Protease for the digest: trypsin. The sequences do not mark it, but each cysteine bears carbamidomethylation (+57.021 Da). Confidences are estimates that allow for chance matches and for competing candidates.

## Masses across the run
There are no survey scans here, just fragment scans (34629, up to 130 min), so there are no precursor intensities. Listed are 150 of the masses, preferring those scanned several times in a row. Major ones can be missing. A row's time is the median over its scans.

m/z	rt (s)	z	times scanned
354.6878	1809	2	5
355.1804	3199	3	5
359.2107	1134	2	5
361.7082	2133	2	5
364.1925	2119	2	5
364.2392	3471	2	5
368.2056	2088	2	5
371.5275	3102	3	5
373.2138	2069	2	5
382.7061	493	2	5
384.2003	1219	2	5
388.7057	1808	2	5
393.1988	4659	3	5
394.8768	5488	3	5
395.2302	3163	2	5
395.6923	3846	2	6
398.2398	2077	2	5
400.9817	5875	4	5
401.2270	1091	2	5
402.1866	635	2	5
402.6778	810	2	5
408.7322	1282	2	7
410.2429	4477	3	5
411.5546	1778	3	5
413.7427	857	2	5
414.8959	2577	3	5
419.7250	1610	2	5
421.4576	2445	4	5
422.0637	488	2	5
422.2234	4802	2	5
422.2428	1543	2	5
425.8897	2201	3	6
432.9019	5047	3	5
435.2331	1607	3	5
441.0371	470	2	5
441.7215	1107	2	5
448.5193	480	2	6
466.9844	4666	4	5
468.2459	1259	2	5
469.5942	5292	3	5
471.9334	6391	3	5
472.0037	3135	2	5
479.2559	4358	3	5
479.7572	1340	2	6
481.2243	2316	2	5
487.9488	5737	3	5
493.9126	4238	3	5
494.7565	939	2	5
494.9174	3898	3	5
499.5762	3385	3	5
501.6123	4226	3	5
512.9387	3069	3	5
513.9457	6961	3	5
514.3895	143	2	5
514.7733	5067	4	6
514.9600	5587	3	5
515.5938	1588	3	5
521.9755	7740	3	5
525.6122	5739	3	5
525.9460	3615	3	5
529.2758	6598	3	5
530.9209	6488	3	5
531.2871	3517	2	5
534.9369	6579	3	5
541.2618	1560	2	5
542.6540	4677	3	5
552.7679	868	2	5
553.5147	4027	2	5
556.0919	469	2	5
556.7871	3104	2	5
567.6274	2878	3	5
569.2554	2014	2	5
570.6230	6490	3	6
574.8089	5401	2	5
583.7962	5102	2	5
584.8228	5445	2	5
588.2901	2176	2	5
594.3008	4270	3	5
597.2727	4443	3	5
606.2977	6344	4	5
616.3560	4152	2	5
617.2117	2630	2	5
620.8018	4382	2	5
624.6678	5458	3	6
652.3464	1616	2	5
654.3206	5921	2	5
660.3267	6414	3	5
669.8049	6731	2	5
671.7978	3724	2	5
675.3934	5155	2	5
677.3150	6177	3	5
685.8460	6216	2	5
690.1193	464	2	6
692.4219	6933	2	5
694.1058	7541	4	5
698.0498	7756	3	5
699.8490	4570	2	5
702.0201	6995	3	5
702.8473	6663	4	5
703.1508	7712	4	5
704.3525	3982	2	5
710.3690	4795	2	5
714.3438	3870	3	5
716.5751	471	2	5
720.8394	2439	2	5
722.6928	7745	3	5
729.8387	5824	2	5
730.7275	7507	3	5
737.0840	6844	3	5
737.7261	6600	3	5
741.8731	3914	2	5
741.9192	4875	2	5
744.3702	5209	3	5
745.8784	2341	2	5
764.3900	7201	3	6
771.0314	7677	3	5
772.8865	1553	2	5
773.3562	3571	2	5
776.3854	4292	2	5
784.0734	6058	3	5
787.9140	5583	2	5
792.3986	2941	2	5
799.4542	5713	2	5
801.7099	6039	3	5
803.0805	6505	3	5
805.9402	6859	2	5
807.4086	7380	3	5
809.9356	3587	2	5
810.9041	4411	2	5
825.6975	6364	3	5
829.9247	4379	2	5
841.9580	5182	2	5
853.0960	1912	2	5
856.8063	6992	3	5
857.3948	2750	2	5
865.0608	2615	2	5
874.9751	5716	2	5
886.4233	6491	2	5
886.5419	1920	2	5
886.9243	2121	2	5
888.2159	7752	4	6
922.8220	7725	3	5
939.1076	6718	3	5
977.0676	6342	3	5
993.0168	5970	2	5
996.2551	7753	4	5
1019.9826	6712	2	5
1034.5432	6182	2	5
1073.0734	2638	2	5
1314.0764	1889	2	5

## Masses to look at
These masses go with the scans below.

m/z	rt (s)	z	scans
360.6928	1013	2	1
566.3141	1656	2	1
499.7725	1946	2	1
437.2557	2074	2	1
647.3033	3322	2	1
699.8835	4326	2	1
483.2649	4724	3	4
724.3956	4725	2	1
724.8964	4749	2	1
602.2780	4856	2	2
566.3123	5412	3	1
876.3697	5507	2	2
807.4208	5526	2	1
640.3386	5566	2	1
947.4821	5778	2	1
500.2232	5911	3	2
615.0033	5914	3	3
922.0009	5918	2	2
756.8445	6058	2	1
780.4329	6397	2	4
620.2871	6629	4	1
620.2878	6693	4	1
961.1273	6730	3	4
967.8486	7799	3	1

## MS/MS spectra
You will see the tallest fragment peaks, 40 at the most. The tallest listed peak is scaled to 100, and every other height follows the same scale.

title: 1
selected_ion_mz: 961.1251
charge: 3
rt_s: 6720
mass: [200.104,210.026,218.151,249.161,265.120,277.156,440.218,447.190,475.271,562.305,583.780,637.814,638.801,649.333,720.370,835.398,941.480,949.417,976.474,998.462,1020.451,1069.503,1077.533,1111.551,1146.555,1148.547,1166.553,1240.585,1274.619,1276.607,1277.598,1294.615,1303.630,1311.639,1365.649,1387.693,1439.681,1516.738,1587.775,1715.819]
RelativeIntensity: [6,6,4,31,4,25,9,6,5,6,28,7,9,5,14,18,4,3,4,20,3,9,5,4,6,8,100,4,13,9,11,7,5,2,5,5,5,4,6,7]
Interpreted peaks: y2 = 218.151, y4 = 475.271, y5 = 562.305, y6 = 649.333, y7 = 720.370, y8 = 835.398, y9 = 998.462, y10 = 1069.503, y11 = 1166.553, y11^2+ = 583.780, y12 = 1294.615, y13 = 1365.649, b2 = 277.156, b3 = 440.218, b9 = 1146.555, b10 = 1274.619, b10^2+ = 637.814, b11 = 1387.693, b12 = 1516.738, b13 = 1587.775, y11-H2O = 1148.547, y12-H2O = 1276.607, y12-H2O^2+ = 638.801, a2 = 249.161, internal-AQ = 200.104, internal-YT = 265.120, internal-PAYD = 447.190
Top candidate: YLYTSFNKEQLEAQPAYDASSWAAK
ID confidence: 0.99
Alternatives: none in contention

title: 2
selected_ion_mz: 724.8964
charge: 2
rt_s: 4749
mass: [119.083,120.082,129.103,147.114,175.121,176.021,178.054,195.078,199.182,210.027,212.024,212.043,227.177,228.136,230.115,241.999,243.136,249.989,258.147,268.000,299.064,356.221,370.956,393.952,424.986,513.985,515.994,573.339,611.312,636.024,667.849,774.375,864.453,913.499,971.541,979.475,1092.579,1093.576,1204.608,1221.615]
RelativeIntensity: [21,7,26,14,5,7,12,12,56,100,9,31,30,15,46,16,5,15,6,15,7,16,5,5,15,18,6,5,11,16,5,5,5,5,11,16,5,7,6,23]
Interpreted peaks: y1 = 147.114, y7 = 864.453, y8 = 979.475, y9 = 1092.579, y10 = 1221.615, y10^2+ = 611.312, y11^2+ = 667.849, b2 = 227.177, b3 = 356.221, y1-H2O = 129.103, y2-NH3 = 258.147, y10-NH3 = 1204.608, a2 = 199.182, F immonium = 120.082, y9 iso1 = 1093.576
Top candidate: IIELDFNKAEQK with an M+1 precursor
ID confidence: 0.99
Alternatives: none in contention

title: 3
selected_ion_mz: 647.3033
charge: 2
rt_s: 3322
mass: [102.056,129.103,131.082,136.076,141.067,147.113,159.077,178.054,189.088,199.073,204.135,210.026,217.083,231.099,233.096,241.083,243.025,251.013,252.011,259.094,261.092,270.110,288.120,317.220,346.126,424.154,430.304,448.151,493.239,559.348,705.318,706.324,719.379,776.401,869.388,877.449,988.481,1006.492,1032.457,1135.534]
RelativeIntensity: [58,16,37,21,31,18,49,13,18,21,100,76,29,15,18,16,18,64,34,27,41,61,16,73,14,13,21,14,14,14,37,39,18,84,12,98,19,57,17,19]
Interpreted peaks: y1 = 147.113, y2 = 204.135, y3 = 317.220, y4 = 430.304, y5 = 559.348, y6 = 719.379, y7 = 776.401, y8 = 877.449, y9 = 1006.492, y10 = 1135.534, b2 = 159.077, b3 = 288.120, y1-H2O = 129.103, y9-H2O = 988.481, b2-H2O = 141.067, b3-H2O = 270.110, a2 = 131.082, internal-SE-CO = 189.088, internal-SE-H2O = 199.073, internal-SE = 217.083, internal-ET = 231.099, internal-EE-H2O = 241.083, internal-EE = 259.094, internal-SEE = 346.126, internal-ETGC = 448.151, E immonium = 102.056
Top candidate: ASEETGCEILGK
ID confidence: 0.99
Alternatives: none in contention

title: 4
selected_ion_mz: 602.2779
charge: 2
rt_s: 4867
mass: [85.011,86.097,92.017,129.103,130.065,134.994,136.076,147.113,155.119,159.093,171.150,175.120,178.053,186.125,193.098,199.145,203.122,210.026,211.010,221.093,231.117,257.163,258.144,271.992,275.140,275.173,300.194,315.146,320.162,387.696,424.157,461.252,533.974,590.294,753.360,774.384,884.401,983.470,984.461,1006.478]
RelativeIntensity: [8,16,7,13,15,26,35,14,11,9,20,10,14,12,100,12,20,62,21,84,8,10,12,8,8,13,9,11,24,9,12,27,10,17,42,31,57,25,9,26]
Interpreted peaks: y1 = 147.113, y2 = 275.173, y3 = 461.252, y4 = 590.294, y5 = 753.360, y6 = 884.401, y7 = 983.470, b2 = 221.093, b3 = 320.162, y1-H2O = 129.103, y2-H2O = 257.163, y2-NH3 = 258.144, a2 = 193.098, internal-VM-CO = 203.122, internal-VM = 231.117, internal-WQ = 315.146, internal-MYE = 424.157, Y immonium = 136.076, W immonium = 159.093
Top candidate: GYVMYEWQK
ID confidence: 0.99
Alternatives: none in contention

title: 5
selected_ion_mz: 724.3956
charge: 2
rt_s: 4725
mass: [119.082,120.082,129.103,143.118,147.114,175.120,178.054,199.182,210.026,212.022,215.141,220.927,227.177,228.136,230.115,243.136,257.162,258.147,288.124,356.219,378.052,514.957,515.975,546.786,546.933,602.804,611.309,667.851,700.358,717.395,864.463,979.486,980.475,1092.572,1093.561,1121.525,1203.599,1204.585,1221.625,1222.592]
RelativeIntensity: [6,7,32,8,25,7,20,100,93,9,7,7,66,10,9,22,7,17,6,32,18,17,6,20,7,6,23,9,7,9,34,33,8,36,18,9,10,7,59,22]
Interpreted peaks: y1 = 147.114, y6 = 717.395, y7 = 864.463, y8 = 979.486, y9 = 1092.572, y9^2+ = 546.786, y10 = 1221.625, y10^2+ = 611.309, y11^2+ = 667.851, b2 = 227.177, b3 = 356.219, y1-H2O = 129.103, y2-H2O = 257.162, y2-NH3 = 258.147, y6-NH3 = 700.358, y10-H2O = 1203.599, y10-NH3 = 1204.585, y10-NH3^2+ = 602.804, a2 = 199.182, internal-IE-CO = 215.141, internal-IE = 243.136, F immonium = 120.082
Top candidate: IIELDFNKAEQK
ID confidence: 0.99
Alternatives: none in contention

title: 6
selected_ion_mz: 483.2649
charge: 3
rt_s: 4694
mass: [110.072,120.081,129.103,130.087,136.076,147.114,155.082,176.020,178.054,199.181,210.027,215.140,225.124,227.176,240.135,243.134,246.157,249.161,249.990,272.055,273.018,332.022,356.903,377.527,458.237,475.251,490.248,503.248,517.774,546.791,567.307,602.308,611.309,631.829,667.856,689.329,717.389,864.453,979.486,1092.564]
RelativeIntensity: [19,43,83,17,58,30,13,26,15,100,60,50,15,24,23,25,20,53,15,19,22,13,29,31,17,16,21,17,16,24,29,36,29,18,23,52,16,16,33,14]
The same neutral mass as scan 5, in a different charge state. The peaks in common include that scan's y1, y6, y7, y8, y9, y9^2+, y10^2+ and y11^2+.
Interpreted peaks: y1 = 147.114, y4 = 475.251, y6 = 717.389, y7 = 864.453, y8 = 979.486, y8^2+ = 490.248, y9 = 1092.564, y9^2+ = 546.791, y10^2+ = 611.309, y11^2+ = 667.856, b2 = 227.176, y1-H2O = 129.103, y1-NH3 = 130.087, y10-H2O^2+ = 602.308, a2 = 199.181, F immonium = 120.081
Top candidate: IIELDFNKAEQK
ID confidence: 0.99
Alternatives: none in contention

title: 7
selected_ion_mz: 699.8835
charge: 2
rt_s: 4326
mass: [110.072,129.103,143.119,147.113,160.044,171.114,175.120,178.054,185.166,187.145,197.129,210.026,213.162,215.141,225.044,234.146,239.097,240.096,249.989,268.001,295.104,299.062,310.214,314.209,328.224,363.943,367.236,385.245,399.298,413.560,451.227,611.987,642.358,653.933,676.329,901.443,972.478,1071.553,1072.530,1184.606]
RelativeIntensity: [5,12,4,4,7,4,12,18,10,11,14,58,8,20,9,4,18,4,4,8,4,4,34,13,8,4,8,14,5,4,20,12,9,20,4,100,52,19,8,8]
Interpreted peaks: y1 = 175.120, y6 = 676.329, y8 = 901.443, y8^2+ = 451.227, y9 = 972.478, y10 = 1071.553, b2 = 215.141, b3 = 328.224, b2-H2O = 197.129, b3-H2O = 310.214, a2 = 187.145, internal-VA-CO = 143.119, internal-VA = 171.114, internal-LV-CO = 185.166, internal-LV = 213.162, internal-TLV = 314.209, internal-TLVA = 385.245
Top candidate: ITLVAPQSADEVR
ID confidence: 0.99
Alternatives: none in contention

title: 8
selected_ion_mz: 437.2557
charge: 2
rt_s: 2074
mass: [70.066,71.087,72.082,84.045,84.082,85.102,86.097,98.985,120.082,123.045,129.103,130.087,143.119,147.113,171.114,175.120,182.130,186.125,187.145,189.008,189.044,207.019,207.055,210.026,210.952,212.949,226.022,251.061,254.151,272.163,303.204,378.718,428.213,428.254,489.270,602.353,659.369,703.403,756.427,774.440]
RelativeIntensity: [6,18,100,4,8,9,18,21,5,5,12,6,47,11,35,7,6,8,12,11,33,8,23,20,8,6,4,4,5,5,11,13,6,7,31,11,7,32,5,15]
Interpreted peaks: y1 = 147.113, y3 = 303.204, y5 = 489.270, y6 = 602.353, y7 = 703.403, y8 = 774.440, b2 = 171.114, b3 = 272.163, y1-H2O = 129.103, y1-NH3 = 130.087, y8-H2O = 756.427, y8-H2O^2+ = 378.718, b3-H2O = 254.151, a2 = 143.119, prec-H2O^2+ = 428.254, V immonium = 72.082, E-H2O immonium = 84.045, K-NH3 immonium = 84.082, L/I immonium = 86.097
Top candidate: VATIGEGVK
ID confidence: 0.99
Alternatives: none in contention

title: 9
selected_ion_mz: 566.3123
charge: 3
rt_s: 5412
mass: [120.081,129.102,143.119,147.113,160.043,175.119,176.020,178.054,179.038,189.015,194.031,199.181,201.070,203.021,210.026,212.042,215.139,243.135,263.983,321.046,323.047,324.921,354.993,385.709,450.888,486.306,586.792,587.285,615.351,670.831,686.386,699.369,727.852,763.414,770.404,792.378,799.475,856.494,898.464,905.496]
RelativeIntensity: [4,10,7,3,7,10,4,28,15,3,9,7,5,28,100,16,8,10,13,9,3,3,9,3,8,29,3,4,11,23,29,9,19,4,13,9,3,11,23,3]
Interpreted peaks: y1 = 175.119, y4 = 486.306, y5 = 615.351, y6 = 686.386, y7 = 799.475, y8 = 856.494, b7 = 699.369, b8 = 770.404, b8^2+ = 385.709, b10 = 898.464
Top candidate: KALDAAEAAGLAEPLTR
ID confidence: 0.99
Alternatives: none in contention

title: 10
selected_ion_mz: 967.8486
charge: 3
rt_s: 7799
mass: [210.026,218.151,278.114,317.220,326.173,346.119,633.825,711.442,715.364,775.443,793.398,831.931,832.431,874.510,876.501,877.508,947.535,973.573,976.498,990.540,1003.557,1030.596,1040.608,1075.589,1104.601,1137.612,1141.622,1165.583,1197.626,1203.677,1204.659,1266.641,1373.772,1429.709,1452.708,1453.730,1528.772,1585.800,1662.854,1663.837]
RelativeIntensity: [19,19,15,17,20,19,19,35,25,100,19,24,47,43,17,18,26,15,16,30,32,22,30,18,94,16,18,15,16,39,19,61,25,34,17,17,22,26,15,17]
Interpreted peaks: y2 = 218.151, y3 = 317.220, y7 = 775.443, y8 = 874.510, y9 = 1003.557, y10 = 1104.601, y11 = 1203.677, y13 = 1373.772, b9 = 990.540, b10 = 1137.612, b11 = 1266.641, b11^2+ = 633.825, b12 = 1429.709, b12^2+ = 715.364, b13 = 1528.772, b14 = 1585.800, b14^2+ = 793.398, y7-CH4SO = 711.442, y10-CH4SO = 1040.608, internal-EVP = 326.173
Top candidate: KLAYDTLNAFEYVGLVTEVPM(ox)TIVAK
ID confidence: 0.98
Alternatives: none in contention

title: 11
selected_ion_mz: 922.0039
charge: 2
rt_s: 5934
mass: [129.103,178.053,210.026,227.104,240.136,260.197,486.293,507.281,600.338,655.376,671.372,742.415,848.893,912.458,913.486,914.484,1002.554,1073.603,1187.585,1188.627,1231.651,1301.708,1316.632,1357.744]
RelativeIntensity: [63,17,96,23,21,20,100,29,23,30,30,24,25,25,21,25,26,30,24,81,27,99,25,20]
Interpreted peaks: y2 = 260.197, y4 = 486.293, y5 = 600.338, y6 = 671.372, y7 = 742.415, y9 = 1002.554, y10 = 1073.603, y11 = 1188.627, y12 = 1301.708, b6 = 655.376, y1-H2O = 129.103, prec-NH3^2+ = 913.486, internal-PE = 227.104
Top candidate: VADQKLDAFIAANPELK
ID confidence: 0.99
Alternatives: none in contention

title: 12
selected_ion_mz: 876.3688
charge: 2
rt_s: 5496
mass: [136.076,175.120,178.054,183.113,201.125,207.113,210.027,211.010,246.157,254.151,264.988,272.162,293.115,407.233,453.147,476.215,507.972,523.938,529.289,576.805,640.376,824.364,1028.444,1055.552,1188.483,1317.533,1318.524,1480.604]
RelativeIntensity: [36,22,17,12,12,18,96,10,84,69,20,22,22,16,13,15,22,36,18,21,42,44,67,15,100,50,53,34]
Interpreted peaks: y1 = 175.120, y2 = 246.157, y4 = 476.215, y7 = 824.364, y9 = 1028.444, y10 = 1188.483, y11 = 1317.533, y12 = 1480.604, b2 = 201.125, b3 = 272.162, b2-H2O = 183.113, b3-H2O = 254.151, internal-YE = 293.115, internal-YEC = 453.147, Y immonium = 136.076
Top candidate: LSAYECGFNSFDDAR
ID confidence: 0.99
Alternatives: none in contention

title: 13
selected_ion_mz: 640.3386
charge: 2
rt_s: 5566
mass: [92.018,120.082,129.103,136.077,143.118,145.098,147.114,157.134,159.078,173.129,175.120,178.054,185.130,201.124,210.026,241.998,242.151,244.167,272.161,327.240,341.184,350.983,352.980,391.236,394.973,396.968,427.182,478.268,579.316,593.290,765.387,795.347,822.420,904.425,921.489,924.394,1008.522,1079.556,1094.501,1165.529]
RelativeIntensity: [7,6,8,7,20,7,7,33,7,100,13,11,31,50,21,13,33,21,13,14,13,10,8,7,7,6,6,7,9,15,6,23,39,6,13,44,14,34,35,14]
Interpreted peaks: y1 = 147.114, y2 = 244.167, y3 = 391.236, y4 = 478.268, y5 = 579.316, y7 = 822.420, y8 = 921.489, y9 = 1008.522, y10 = 1079.556, b2 = 201.124, b3 = 272.161, y1-H2O = 129.103, b4-H2O = 341.184, a2 = 173.129, internal-AS = 159.078, F immonium = 120.082
Top candidate: SIASVGWTSFPK
ID confidence: 0.99
Alternatives: none in contention
Likely also present: IAGIESDWTMR (2+, m/z 639.81): y1 = 175.120, b2 = 185.130, b3 = 242.151, y4 = 593.290, y6 = 795.347, y7 = 924.394, y9 = 1094.501, y10 = 1165.529

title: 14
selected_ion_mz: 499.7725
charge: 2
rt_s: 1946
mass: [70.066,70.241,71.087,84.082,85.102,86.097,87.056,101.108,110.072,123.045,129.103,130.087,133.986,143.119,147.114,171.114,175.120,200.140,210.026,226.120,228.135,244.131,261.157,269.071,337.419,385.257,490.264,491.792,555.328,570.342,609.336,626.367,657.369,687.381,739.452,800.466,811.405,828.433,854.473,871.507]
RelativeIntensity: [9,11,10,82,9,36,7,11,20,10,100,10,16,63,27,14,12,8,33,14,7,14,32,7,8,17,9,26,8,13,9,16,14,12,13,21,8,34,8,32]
Interpreted peaks: y1 = 175.120, y3 = 385.257, y5 = 570.342, y6 = 657.369, y8 = 828.433, b2 = 171.114, b3 = 228.135, y8-NH3 = 811.405, a2 = 143.119, a3 = 200.140, P immonium = 70.066, L/I immonium = 86.097, N immonium = 87.056
Top candidate: GIGNSGQPIR
ID confidence: 0.99
Alternatives: none in contention
Likely also present: KALNQAINK (2+, m/z 500.30): y1 = 147.114, y2 = 261.157, b5 = 555.328, b6 = 626.367, y6 = 687.381, b7 = 739.452, y7 = 800.466, y8 = 871.507

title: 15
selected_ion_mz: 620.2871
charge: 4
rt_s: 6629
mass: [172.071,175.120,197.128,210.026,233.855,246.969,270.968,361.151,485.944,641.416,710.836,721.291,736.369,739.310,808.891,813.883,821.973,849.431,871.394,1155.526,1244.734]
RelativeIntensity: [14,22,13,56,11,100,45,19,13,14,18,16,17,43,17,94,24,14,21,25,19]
Interpreted peaks: y1 = 175.120, y7 = 871.394, y9 = 1155.526, y14^2+ = 813.883, b7 = 739.310, b7-H2O = 721.291, b7-H2O^2+ = 361.151
Top candidate: GHEEGQTIGAETLHFSDHEEVR
ID confidence: 0.60
Alternatives: none in contention

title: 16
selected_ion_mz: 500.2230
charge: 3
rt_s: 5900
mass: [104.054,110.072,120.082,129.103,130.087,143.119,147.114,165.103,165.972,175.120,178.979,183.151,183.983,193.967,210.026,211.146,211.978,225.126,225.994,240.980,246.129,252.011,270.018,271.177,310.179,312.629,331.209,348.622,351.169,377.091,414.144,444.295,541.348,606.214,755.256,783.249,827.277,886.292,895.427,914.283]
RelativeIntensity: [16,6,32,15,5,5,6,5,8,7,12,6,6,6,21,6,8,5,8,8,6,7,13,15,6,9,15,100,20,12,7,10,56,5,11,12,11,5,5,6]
Interpreted peaks: nothing assigned
Top candidate: unassigned

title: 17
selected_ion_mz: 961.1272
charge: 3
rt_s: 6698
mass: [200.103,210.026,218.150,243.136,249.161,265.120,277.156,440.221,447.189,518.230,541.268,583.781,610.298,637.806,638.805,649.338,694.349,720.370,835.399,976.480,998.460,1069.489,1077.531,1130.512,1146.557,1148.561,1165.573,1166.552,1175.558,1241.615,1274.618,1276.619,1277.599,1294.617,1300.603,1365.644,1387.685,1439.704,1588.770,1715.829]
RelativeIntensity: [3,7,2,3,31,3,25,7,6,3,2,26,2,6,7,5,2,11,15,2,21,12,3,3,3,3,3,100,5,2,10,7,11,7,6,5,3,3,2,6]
Same precursor as scan 1 and at about the same time. Recurring here: scan 1's y7, y8, y9, y10, y11, y11^2+, y12 and y13.
Interpreted peaks: y2 = 218.150, y6 = 649.338, y7 = 720.370, y8 = 835.399, y9 = 998.460, y10 = 1069.489, y11 = 1166.552, y11^2+ = 583.781, y12 = 1294.617, y13 = 1365.644, b2 = 277.156, b3 = 440.221, b4 = 541.268, b9 = 1146.557, b10 = 1274.618, b10^2+ = 637.806, b11 = 1387.685, b11^2+ = 694.349, b14 = 1715.829, y12-H2O = 1276.619, y12-NH3 = 1277.599, y12-H2O^2+ = 638.805, b5-H2O = 610.298, a2 = 249.161, internal-AQ = 200.103, internal-LE = 243.136, internal-YT = 265.120, internal-PAYD = 447.189, internal-PAYDA = 518.230
Top candidate: YLYTSFNKEQLEAQPAYDASSWAAK
ID confidence: 0.99
Alternatives: none in contention

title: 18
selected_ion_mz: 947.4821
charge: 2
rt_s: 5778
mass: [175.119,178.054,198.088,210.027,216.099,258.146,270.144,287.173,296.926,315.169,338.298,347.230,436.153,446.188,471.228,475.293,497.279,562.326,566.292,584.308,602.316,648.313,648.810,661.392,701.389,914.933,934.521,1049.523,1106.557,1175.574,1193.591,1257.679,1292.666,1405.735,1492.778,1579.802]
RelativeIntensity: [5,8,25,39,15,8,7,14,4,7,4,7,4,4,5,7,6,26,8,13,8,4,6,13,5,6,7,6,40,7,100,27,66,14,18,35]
Interpreted peaks: y3 = 347.230, y5 = 475.293, y6 = 562.326, y7 = 661.392, y9 = 934.521, y10 = 1049.523, y11 = 1106.557, y12 = 1193.591, y13 = 1292.666, y14 = 1405.735, y15 = 1492.778, y16 = 1579.802, b3 = 216.099, b4 = 315.169, b7 = 602.316, b8 = 701.389, y12-H2O = 1175.574, b3-H2O = 198.088, b6-H2O = 471.228, b7-H2O = 584.308, a4 = 287.173, internal-SAV = 258.146
Top candidate: GSAVSSLVSGDCIVSGASLK
ID confidence: 0.99
Alternatives: none in contention

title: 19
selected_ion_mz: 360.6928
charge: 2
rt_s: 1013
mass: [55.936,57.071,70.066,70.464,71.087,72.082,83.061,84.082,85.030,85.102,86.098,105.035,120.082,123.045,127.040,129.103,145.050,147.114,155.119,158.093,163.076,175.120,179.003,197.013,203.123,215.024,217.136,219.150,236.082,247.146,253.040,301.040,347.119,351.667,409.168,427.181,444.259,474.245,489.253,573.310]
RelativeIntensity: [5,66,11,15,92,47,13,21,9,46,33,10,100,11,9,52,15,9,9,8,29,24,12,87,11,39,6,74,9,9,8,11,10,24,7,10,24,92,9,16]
Interpreted peaks: y1 = 175.120, y5 = 474.245, y6 = 573.310, b2 = 247.146, b5 = 489.253, y1-NH3 = 158.093, a2 = 219.150, V immonium = 72.082, F immonium = 120.082
Top candidate: FVGQGGR
ID confidence: 0.95
Alternatives: none in contention

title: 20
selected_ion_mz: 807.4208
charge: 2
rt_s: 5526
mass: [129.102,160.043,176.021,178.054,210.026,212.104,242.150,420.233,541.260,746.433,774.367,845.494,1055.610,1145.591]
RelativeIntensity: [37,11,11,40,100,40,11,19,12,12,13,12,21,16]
Interpreted peaks: y3 = 420.233, y6 = 746.433, y7 = 845.494, y10 = 1145.591, b2 = 212.104, y1-H2O = 129.102
Top candidate: PNSGLDNAVNVICIK
ID confidence: 0.90
Alternatives: none in contention

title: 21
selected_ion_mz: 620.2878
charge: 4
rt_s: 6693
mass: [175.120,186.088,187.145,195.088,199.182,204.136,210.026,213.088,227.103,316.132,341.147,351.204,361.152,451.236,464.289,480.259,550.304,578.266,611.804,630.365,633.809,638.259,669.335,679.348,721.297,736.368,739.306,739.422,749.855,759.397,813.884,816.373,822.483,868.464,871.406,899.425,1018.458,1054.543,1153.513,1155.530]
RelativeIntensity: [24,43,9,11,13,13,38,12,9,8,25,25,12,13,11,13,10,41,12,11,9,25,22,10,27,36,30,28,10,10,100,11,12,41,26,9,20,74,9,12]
Interpreted peaks: y1 = 175.120, y5 = 669.335, y7 = 871.406, y8 = 1018.458, y9 = 1155.530, y9^2+ = 578.266, y12^2+ = 749.855, y14^2+ = 813.884, b2 = 195.088, b6 = 638.259, b7 = 739.306, b7-H2O = 721.297, b7-H2O^2+ = 361.152, internal-GQ = 186.088
Top candidate: GHEEGQTIGAETLHFSDHEEVR
ID confidence: 0.90
Alternatives: none in contention

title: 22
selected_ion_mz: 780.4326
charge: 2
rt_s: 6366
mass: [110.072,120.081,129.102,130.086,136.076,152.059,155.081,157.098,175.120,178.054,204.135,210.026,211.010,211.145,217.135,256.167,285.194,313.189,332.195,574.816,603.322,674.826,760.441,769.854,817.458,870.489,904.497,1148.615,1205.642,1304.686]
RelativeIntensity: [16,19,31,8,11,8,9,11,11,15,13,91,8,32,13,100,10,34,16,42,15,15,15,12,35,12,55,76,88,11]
Interpreted peaks: y2 = 204.135, y3 = 332.195, y7 = 760.441, y8 = 817.458, y9 = 904.497, y11 = 1148.615, y11^2+ = 574.816, y12 = 1205.642, y12^2+ = 603.322, y13 = 1304.686, b2 = 157.098, b3 = 256.167, y1-NH3 = 130.086, a2 = 129.102, internal-GP = 155.081, internal-AIQ = 313.189, F immonium = 120.081
Top candidate: VGVVGPFSGPFAIQGK
ID confidence: 0.75
Alternatives: VGVVGPFSGPFALQGK [0.20]
The I/L forms fit the peaks equally well.

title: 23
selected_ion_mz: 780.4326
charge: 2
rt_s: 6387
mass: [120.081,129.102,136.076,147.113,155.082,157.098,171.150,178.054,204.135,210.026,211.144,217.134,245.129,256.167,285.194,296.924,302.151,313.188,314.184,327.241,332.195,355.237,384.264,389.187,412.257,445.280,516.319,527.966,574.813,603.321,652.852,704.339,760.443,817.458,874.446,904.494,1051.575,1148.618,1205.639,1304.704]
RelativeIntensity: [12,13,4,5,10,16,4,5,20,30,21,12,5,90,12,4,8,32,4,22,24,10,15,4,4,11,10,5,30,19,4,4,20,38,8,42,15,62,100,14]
Interpreted peaks: y1 = 147.113, y2 = 204.135, y3 = 332.195, y4 = 445.280, y5 = 516.319, y7 = 760.443, y8 = 817.458, y9 = 904.494, y10 = 1051.575, y11 = 1148.618, y11^2+ = 574.813, y12 = 1205.639, y12^2+ = 603.321, y13 = 1304.704, y13^2+ = 652.852, b2 = 157.098, b3 = 256.167, b4 = 355.237, b5 = 412.257, y3-H2O = 314.184, a2 = 129.102, a4 = 327.241, a5 = 384.264, internal-GP = 155.082, internal-PF-CO = 217.134, internal-PF = 245.129, internal-GPF = 302.151, internal-AIQ = 313.188, internal-GPFS = 389.187, F immonium = 120.081
Top candidate: VGVVGPFSGPFAIQGK
ID confidence: 0.75
Alternatives: VGVVGPFSGPFALQGK [0.20]
The I/L forms fit the peaks equally well.

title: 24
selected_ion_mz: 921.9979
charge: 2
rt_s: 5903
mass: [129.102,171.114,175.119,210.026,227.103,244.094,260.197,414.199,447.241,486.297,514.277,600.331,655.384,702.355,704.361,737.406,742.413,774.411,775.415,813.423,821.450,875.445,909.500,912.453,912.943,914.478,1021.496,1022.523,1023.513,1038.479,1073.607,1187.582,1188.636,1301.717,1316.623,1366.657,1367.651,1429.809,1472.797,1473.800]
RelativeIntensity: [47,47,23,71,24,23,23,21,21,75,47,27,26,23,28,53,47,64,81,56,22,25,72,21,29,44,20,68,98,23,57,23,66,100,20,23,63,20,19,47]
Same precursor as scan 11. Recurring here: that scan's b6, y2, y4, y5, y7, y10, y11 and y12.
Interpreted peaks: y2 = 260.197, y4 = 486.297, y5 = 600.331, y7 = 742.413, y10 = 1073.607, y11 = 1188.636, y12 = 1301.717, y13 = 1429.809, b2 = 171.114, b4 = 414.199, b6 = 655.384, y1-H2O = 129.102
Top candidate: VADQKLDAFIAANPELK
ID confidence: 0.99
Alternatives: none in contention

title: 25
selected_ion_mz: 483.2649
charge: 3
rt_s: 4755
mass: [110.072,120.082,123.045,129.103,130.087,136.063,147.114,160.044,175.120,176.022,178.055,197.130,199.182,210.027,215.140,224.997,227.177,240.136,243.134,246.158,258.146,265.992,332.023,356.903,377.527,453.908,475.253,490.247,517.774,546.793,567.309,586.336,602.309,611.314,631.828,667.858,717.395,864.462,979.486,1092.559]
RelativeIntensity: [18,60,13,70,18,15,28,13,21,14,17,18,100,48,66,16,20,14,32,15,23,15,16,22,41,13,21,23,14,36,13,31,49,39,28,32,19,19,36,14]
Same precursor as scan 6. The peaks in common include that scan's y6, y7, y8, y8^2+, y9, y9^2+, y10^2+ and y11^2+.
Interpreted peaks: y1 = 147.114, y4 = 475.253, y6 = 717.395, y7 = 864.462, y8 = 979.486, y8^2+ = 490.247, y9 = 1092.559, y9^2+ = 546.793, y10^2+ = 611.314, y11^2+ = 667.858, b2 = 227.177, y1-H2O = 129.103, y1-NH3 = 130.087, y2-NH3 = 258.146, y10-H2O^2+ = 602.309, a2 = 199.182, internal-IE-CO = 215.140, internal-IE = 243.134, F immonium = 120.082
Top candidate: IIELDFNKAEQK
ID confidence: 0.99
Alternatives: none in contention

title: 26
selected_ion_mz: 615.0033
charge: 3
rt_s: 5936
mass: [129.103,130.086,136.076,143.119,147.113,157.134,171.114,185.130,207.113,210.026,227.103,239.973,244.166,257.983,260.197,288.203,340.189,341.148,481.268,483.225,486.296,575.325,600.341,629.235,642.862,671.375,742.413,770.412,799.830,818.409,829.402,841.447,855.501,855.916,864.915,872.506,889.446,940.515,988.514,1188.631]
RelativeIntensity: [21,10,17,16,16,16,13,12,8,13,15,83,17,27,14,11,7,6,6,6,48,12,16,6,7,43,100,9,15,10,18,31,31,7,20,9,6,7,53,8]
Same neutral mass as scan 11, in a different charge state and at about the same time. The peaks in common include that scan's y2, y4, y5, y6, y7 and y11.
Interpreted peaks: y1 = 147.113, y2 = 260.197, y4 = 486.296, y5 = 600.341, y6 = 671.375, y7 = 742.413, y8 = 855.501, y11 = 1188.631, b2 = 171.114, b7 = 770.412, b8 = 841.447, b9 = 988.514, y1-H2O = 129.103, y1-NH3 = 130.086, a2 = 143.119, internal-IA-CO = 157.134, internal-IA = 185.130, internal-PE = 227.103, internal-PEL = 340.189, internal-NPE = 341.148
Top candidate: VADQKLDAFIAANPELK
ID confidence: 0.99
Alternatives: none in contention

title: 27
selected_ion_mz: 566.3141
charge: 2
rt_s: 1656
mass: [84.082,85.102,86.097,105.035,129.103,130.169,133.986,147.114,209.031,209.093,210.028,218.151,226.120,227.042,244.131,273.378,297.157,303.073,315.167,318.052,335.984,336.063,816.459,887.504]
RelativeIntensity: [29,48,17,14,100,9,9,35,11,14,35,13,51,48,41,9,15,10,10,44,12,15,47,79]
Interpreted peaks: y1 = 147.114, y2 = 218.151, y8 = 816.459, y9 = 887.504, b2 = 244.131, b3 = 315.167, y1-H2O = 129.103, b2-H2O = 226.120, b3-H2O = 297.157, K-NH3 immonium = 84.082, L/I immonium = 86.097
Top candidate: DKAGQATQLAK with an M+1 precursor
ID confidence: 0.85
Alternatives: none in contention

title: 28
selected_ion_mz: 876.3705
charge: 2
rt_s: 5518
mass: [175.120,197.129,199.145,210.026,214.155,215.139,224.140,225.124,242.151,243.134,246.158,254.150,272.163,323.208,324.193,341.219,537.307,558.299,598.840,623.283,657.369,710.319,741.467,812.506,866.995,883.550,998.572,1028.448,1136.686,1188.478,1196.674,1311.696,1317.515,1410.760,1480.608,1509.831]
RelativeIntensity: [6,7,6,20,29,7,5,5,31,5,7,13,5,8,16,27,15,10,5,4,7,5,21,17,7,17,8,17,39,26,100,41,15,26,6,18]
The same precursor as scan 12 and at about the same time. Shared peaks include scan 12's b3, y1, y2, y9, y10, y11 and y12.
Interpreted peaks: y1 = 175.120, y2 = 246.158, y5 = 623.283, y6 = 710.319, y9 = 1028.448, y10 = 1188.478, y11 = 1317.515, y12 = 1480.608, b3 = 272.163, b3-H2O = 254.150
Top candidate: LSAYECGFNSFDDAR
ID confidence: 0.99
Alternatives: none in contention
Likely also present: QIVVDPTGEAPGTIVVR (2+, m/z 875.99): b2 = 242.151, b3 = 341.219, y7 = 741.467, y8 = 812.506, y10 = 998.572, y12 = 1196.674, y13 = 1311.696, y14 = 1410.760, y15 = 1509.831

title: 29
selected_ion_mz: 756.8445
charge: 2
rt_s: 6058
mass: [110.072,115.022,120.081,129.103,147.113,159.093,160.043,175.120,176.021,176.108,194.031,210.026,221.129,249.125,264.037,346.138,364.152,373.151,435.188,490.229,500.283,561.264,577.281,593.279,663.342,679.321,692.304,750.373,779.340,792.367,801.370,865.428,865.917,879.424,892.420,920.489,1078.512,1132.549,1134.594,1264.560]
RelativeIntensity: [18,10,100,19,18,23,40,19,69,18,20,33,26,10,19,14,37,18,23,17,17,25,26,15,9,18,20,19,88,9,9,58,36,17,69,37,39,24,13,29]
Interpreted peaks: y1 = 147.113, y5 = 490.229, y6 = 561.264, y7 = 692.304, y8 = 779.340, y9 = 892.420, y10 = 1078.512, y12 = 1264.560, b2 = 249.125, b3 = 364.152, b4 = 435.188, y1-H2O = 129.103, b3-H2O = 346.138, a2 = 221.129, internal-DAW = 373.151, F immonium = 120.081, W immonium = 159.093
Top candidate: FTDAWLSMAGNGDK
ID confidence: 0.99
Alternatives: none in contention

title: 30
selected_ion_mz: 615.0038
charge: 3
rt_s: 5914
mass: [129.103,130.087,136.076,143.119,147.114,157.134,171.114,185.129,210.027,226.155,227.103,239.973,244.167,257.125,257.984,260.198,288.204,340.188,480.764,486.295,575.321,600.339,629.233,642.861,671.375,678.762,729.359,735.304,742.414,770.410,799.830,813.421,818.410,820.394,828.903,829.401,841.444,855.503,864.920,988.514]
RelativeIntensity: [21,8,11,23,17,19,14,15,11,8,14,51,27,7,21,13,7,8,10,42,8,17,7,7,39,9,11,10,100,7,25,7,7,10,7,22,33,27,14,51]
Same precursor as scan 26 and at about the same time. The peaks in common include that scan's b9, y1, y2, y4, y5, y6, y7 and y8.
Interpreted peaks: y1 = 147.114, y2 = 260.198, y4 = 486.295, y5 = 600.339, y6 = 671.375, y7 = 742.414, y8 = 855.503, b2 = 171.114, b7 = 770.410, b8 = 841.444, b9 = 988.514, y1-H2O = 129.103, y1-NH3 = 130.087, a2 = 143.119, internal-IA-CO = 157.134, internal-IA = 185.129, internal-PE = 227.103, internal-AAN = 257.125, internal-PEL = 340.188
Top candidate: VADQKLDAFIAANPELK
ID confidence: 0.99
Alternatives: none in contention

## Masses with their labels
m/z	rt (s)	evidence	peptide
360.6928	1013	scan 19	FVGQGGR
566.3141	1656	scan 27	DKAGQATQLAK with an M+1 precursor
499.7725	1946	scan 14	GIGNSGQPIR
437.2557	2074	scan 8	VATIGEGVK
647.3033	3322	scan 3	ASEETGCEILGK
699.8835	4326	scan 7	ITLVAPQSADEVR
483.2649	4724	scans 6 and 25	IIELDFNKAEQK
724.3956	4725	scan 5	IIELDFNKAEQK
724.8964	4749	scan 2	IIELDFNKAEQK with an M+1 precursor
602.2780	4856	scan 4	GYVMYEWQK
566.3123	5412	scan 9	KALDAAEAAGLAEPLTR
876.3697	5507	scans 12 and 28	LSAYECGFNSFDDAR
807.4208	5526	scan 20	PNSGLDNAVNVICIK
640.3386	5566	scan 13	SIASVGWTSFPK
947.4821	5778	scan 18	GSAVSSLVSGDCIVSGASLK
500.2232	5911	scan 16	unknown
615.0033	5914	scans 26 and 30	VADQKLDAFIAANPELK
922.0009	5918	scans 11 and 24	VADQKLDAFIAANPELK
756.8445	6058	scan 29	FTDAWLSMAGNGDK
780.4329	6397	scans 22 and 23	VGVVGPFSGPFAIQGK (I or L uncertain)
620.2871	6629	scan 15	GHEEGQTIGAETLHFSDHEEVR (uncertain)
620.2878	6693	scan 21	GHEEGQTIGAETLHFSDHEEVR
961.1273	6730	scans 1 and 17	YLYTSFNKEQLEAQPAYDASSWAAK
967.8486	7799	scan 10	KLAYDTLNAFEYVGLVTEVPM(ox)TIVAK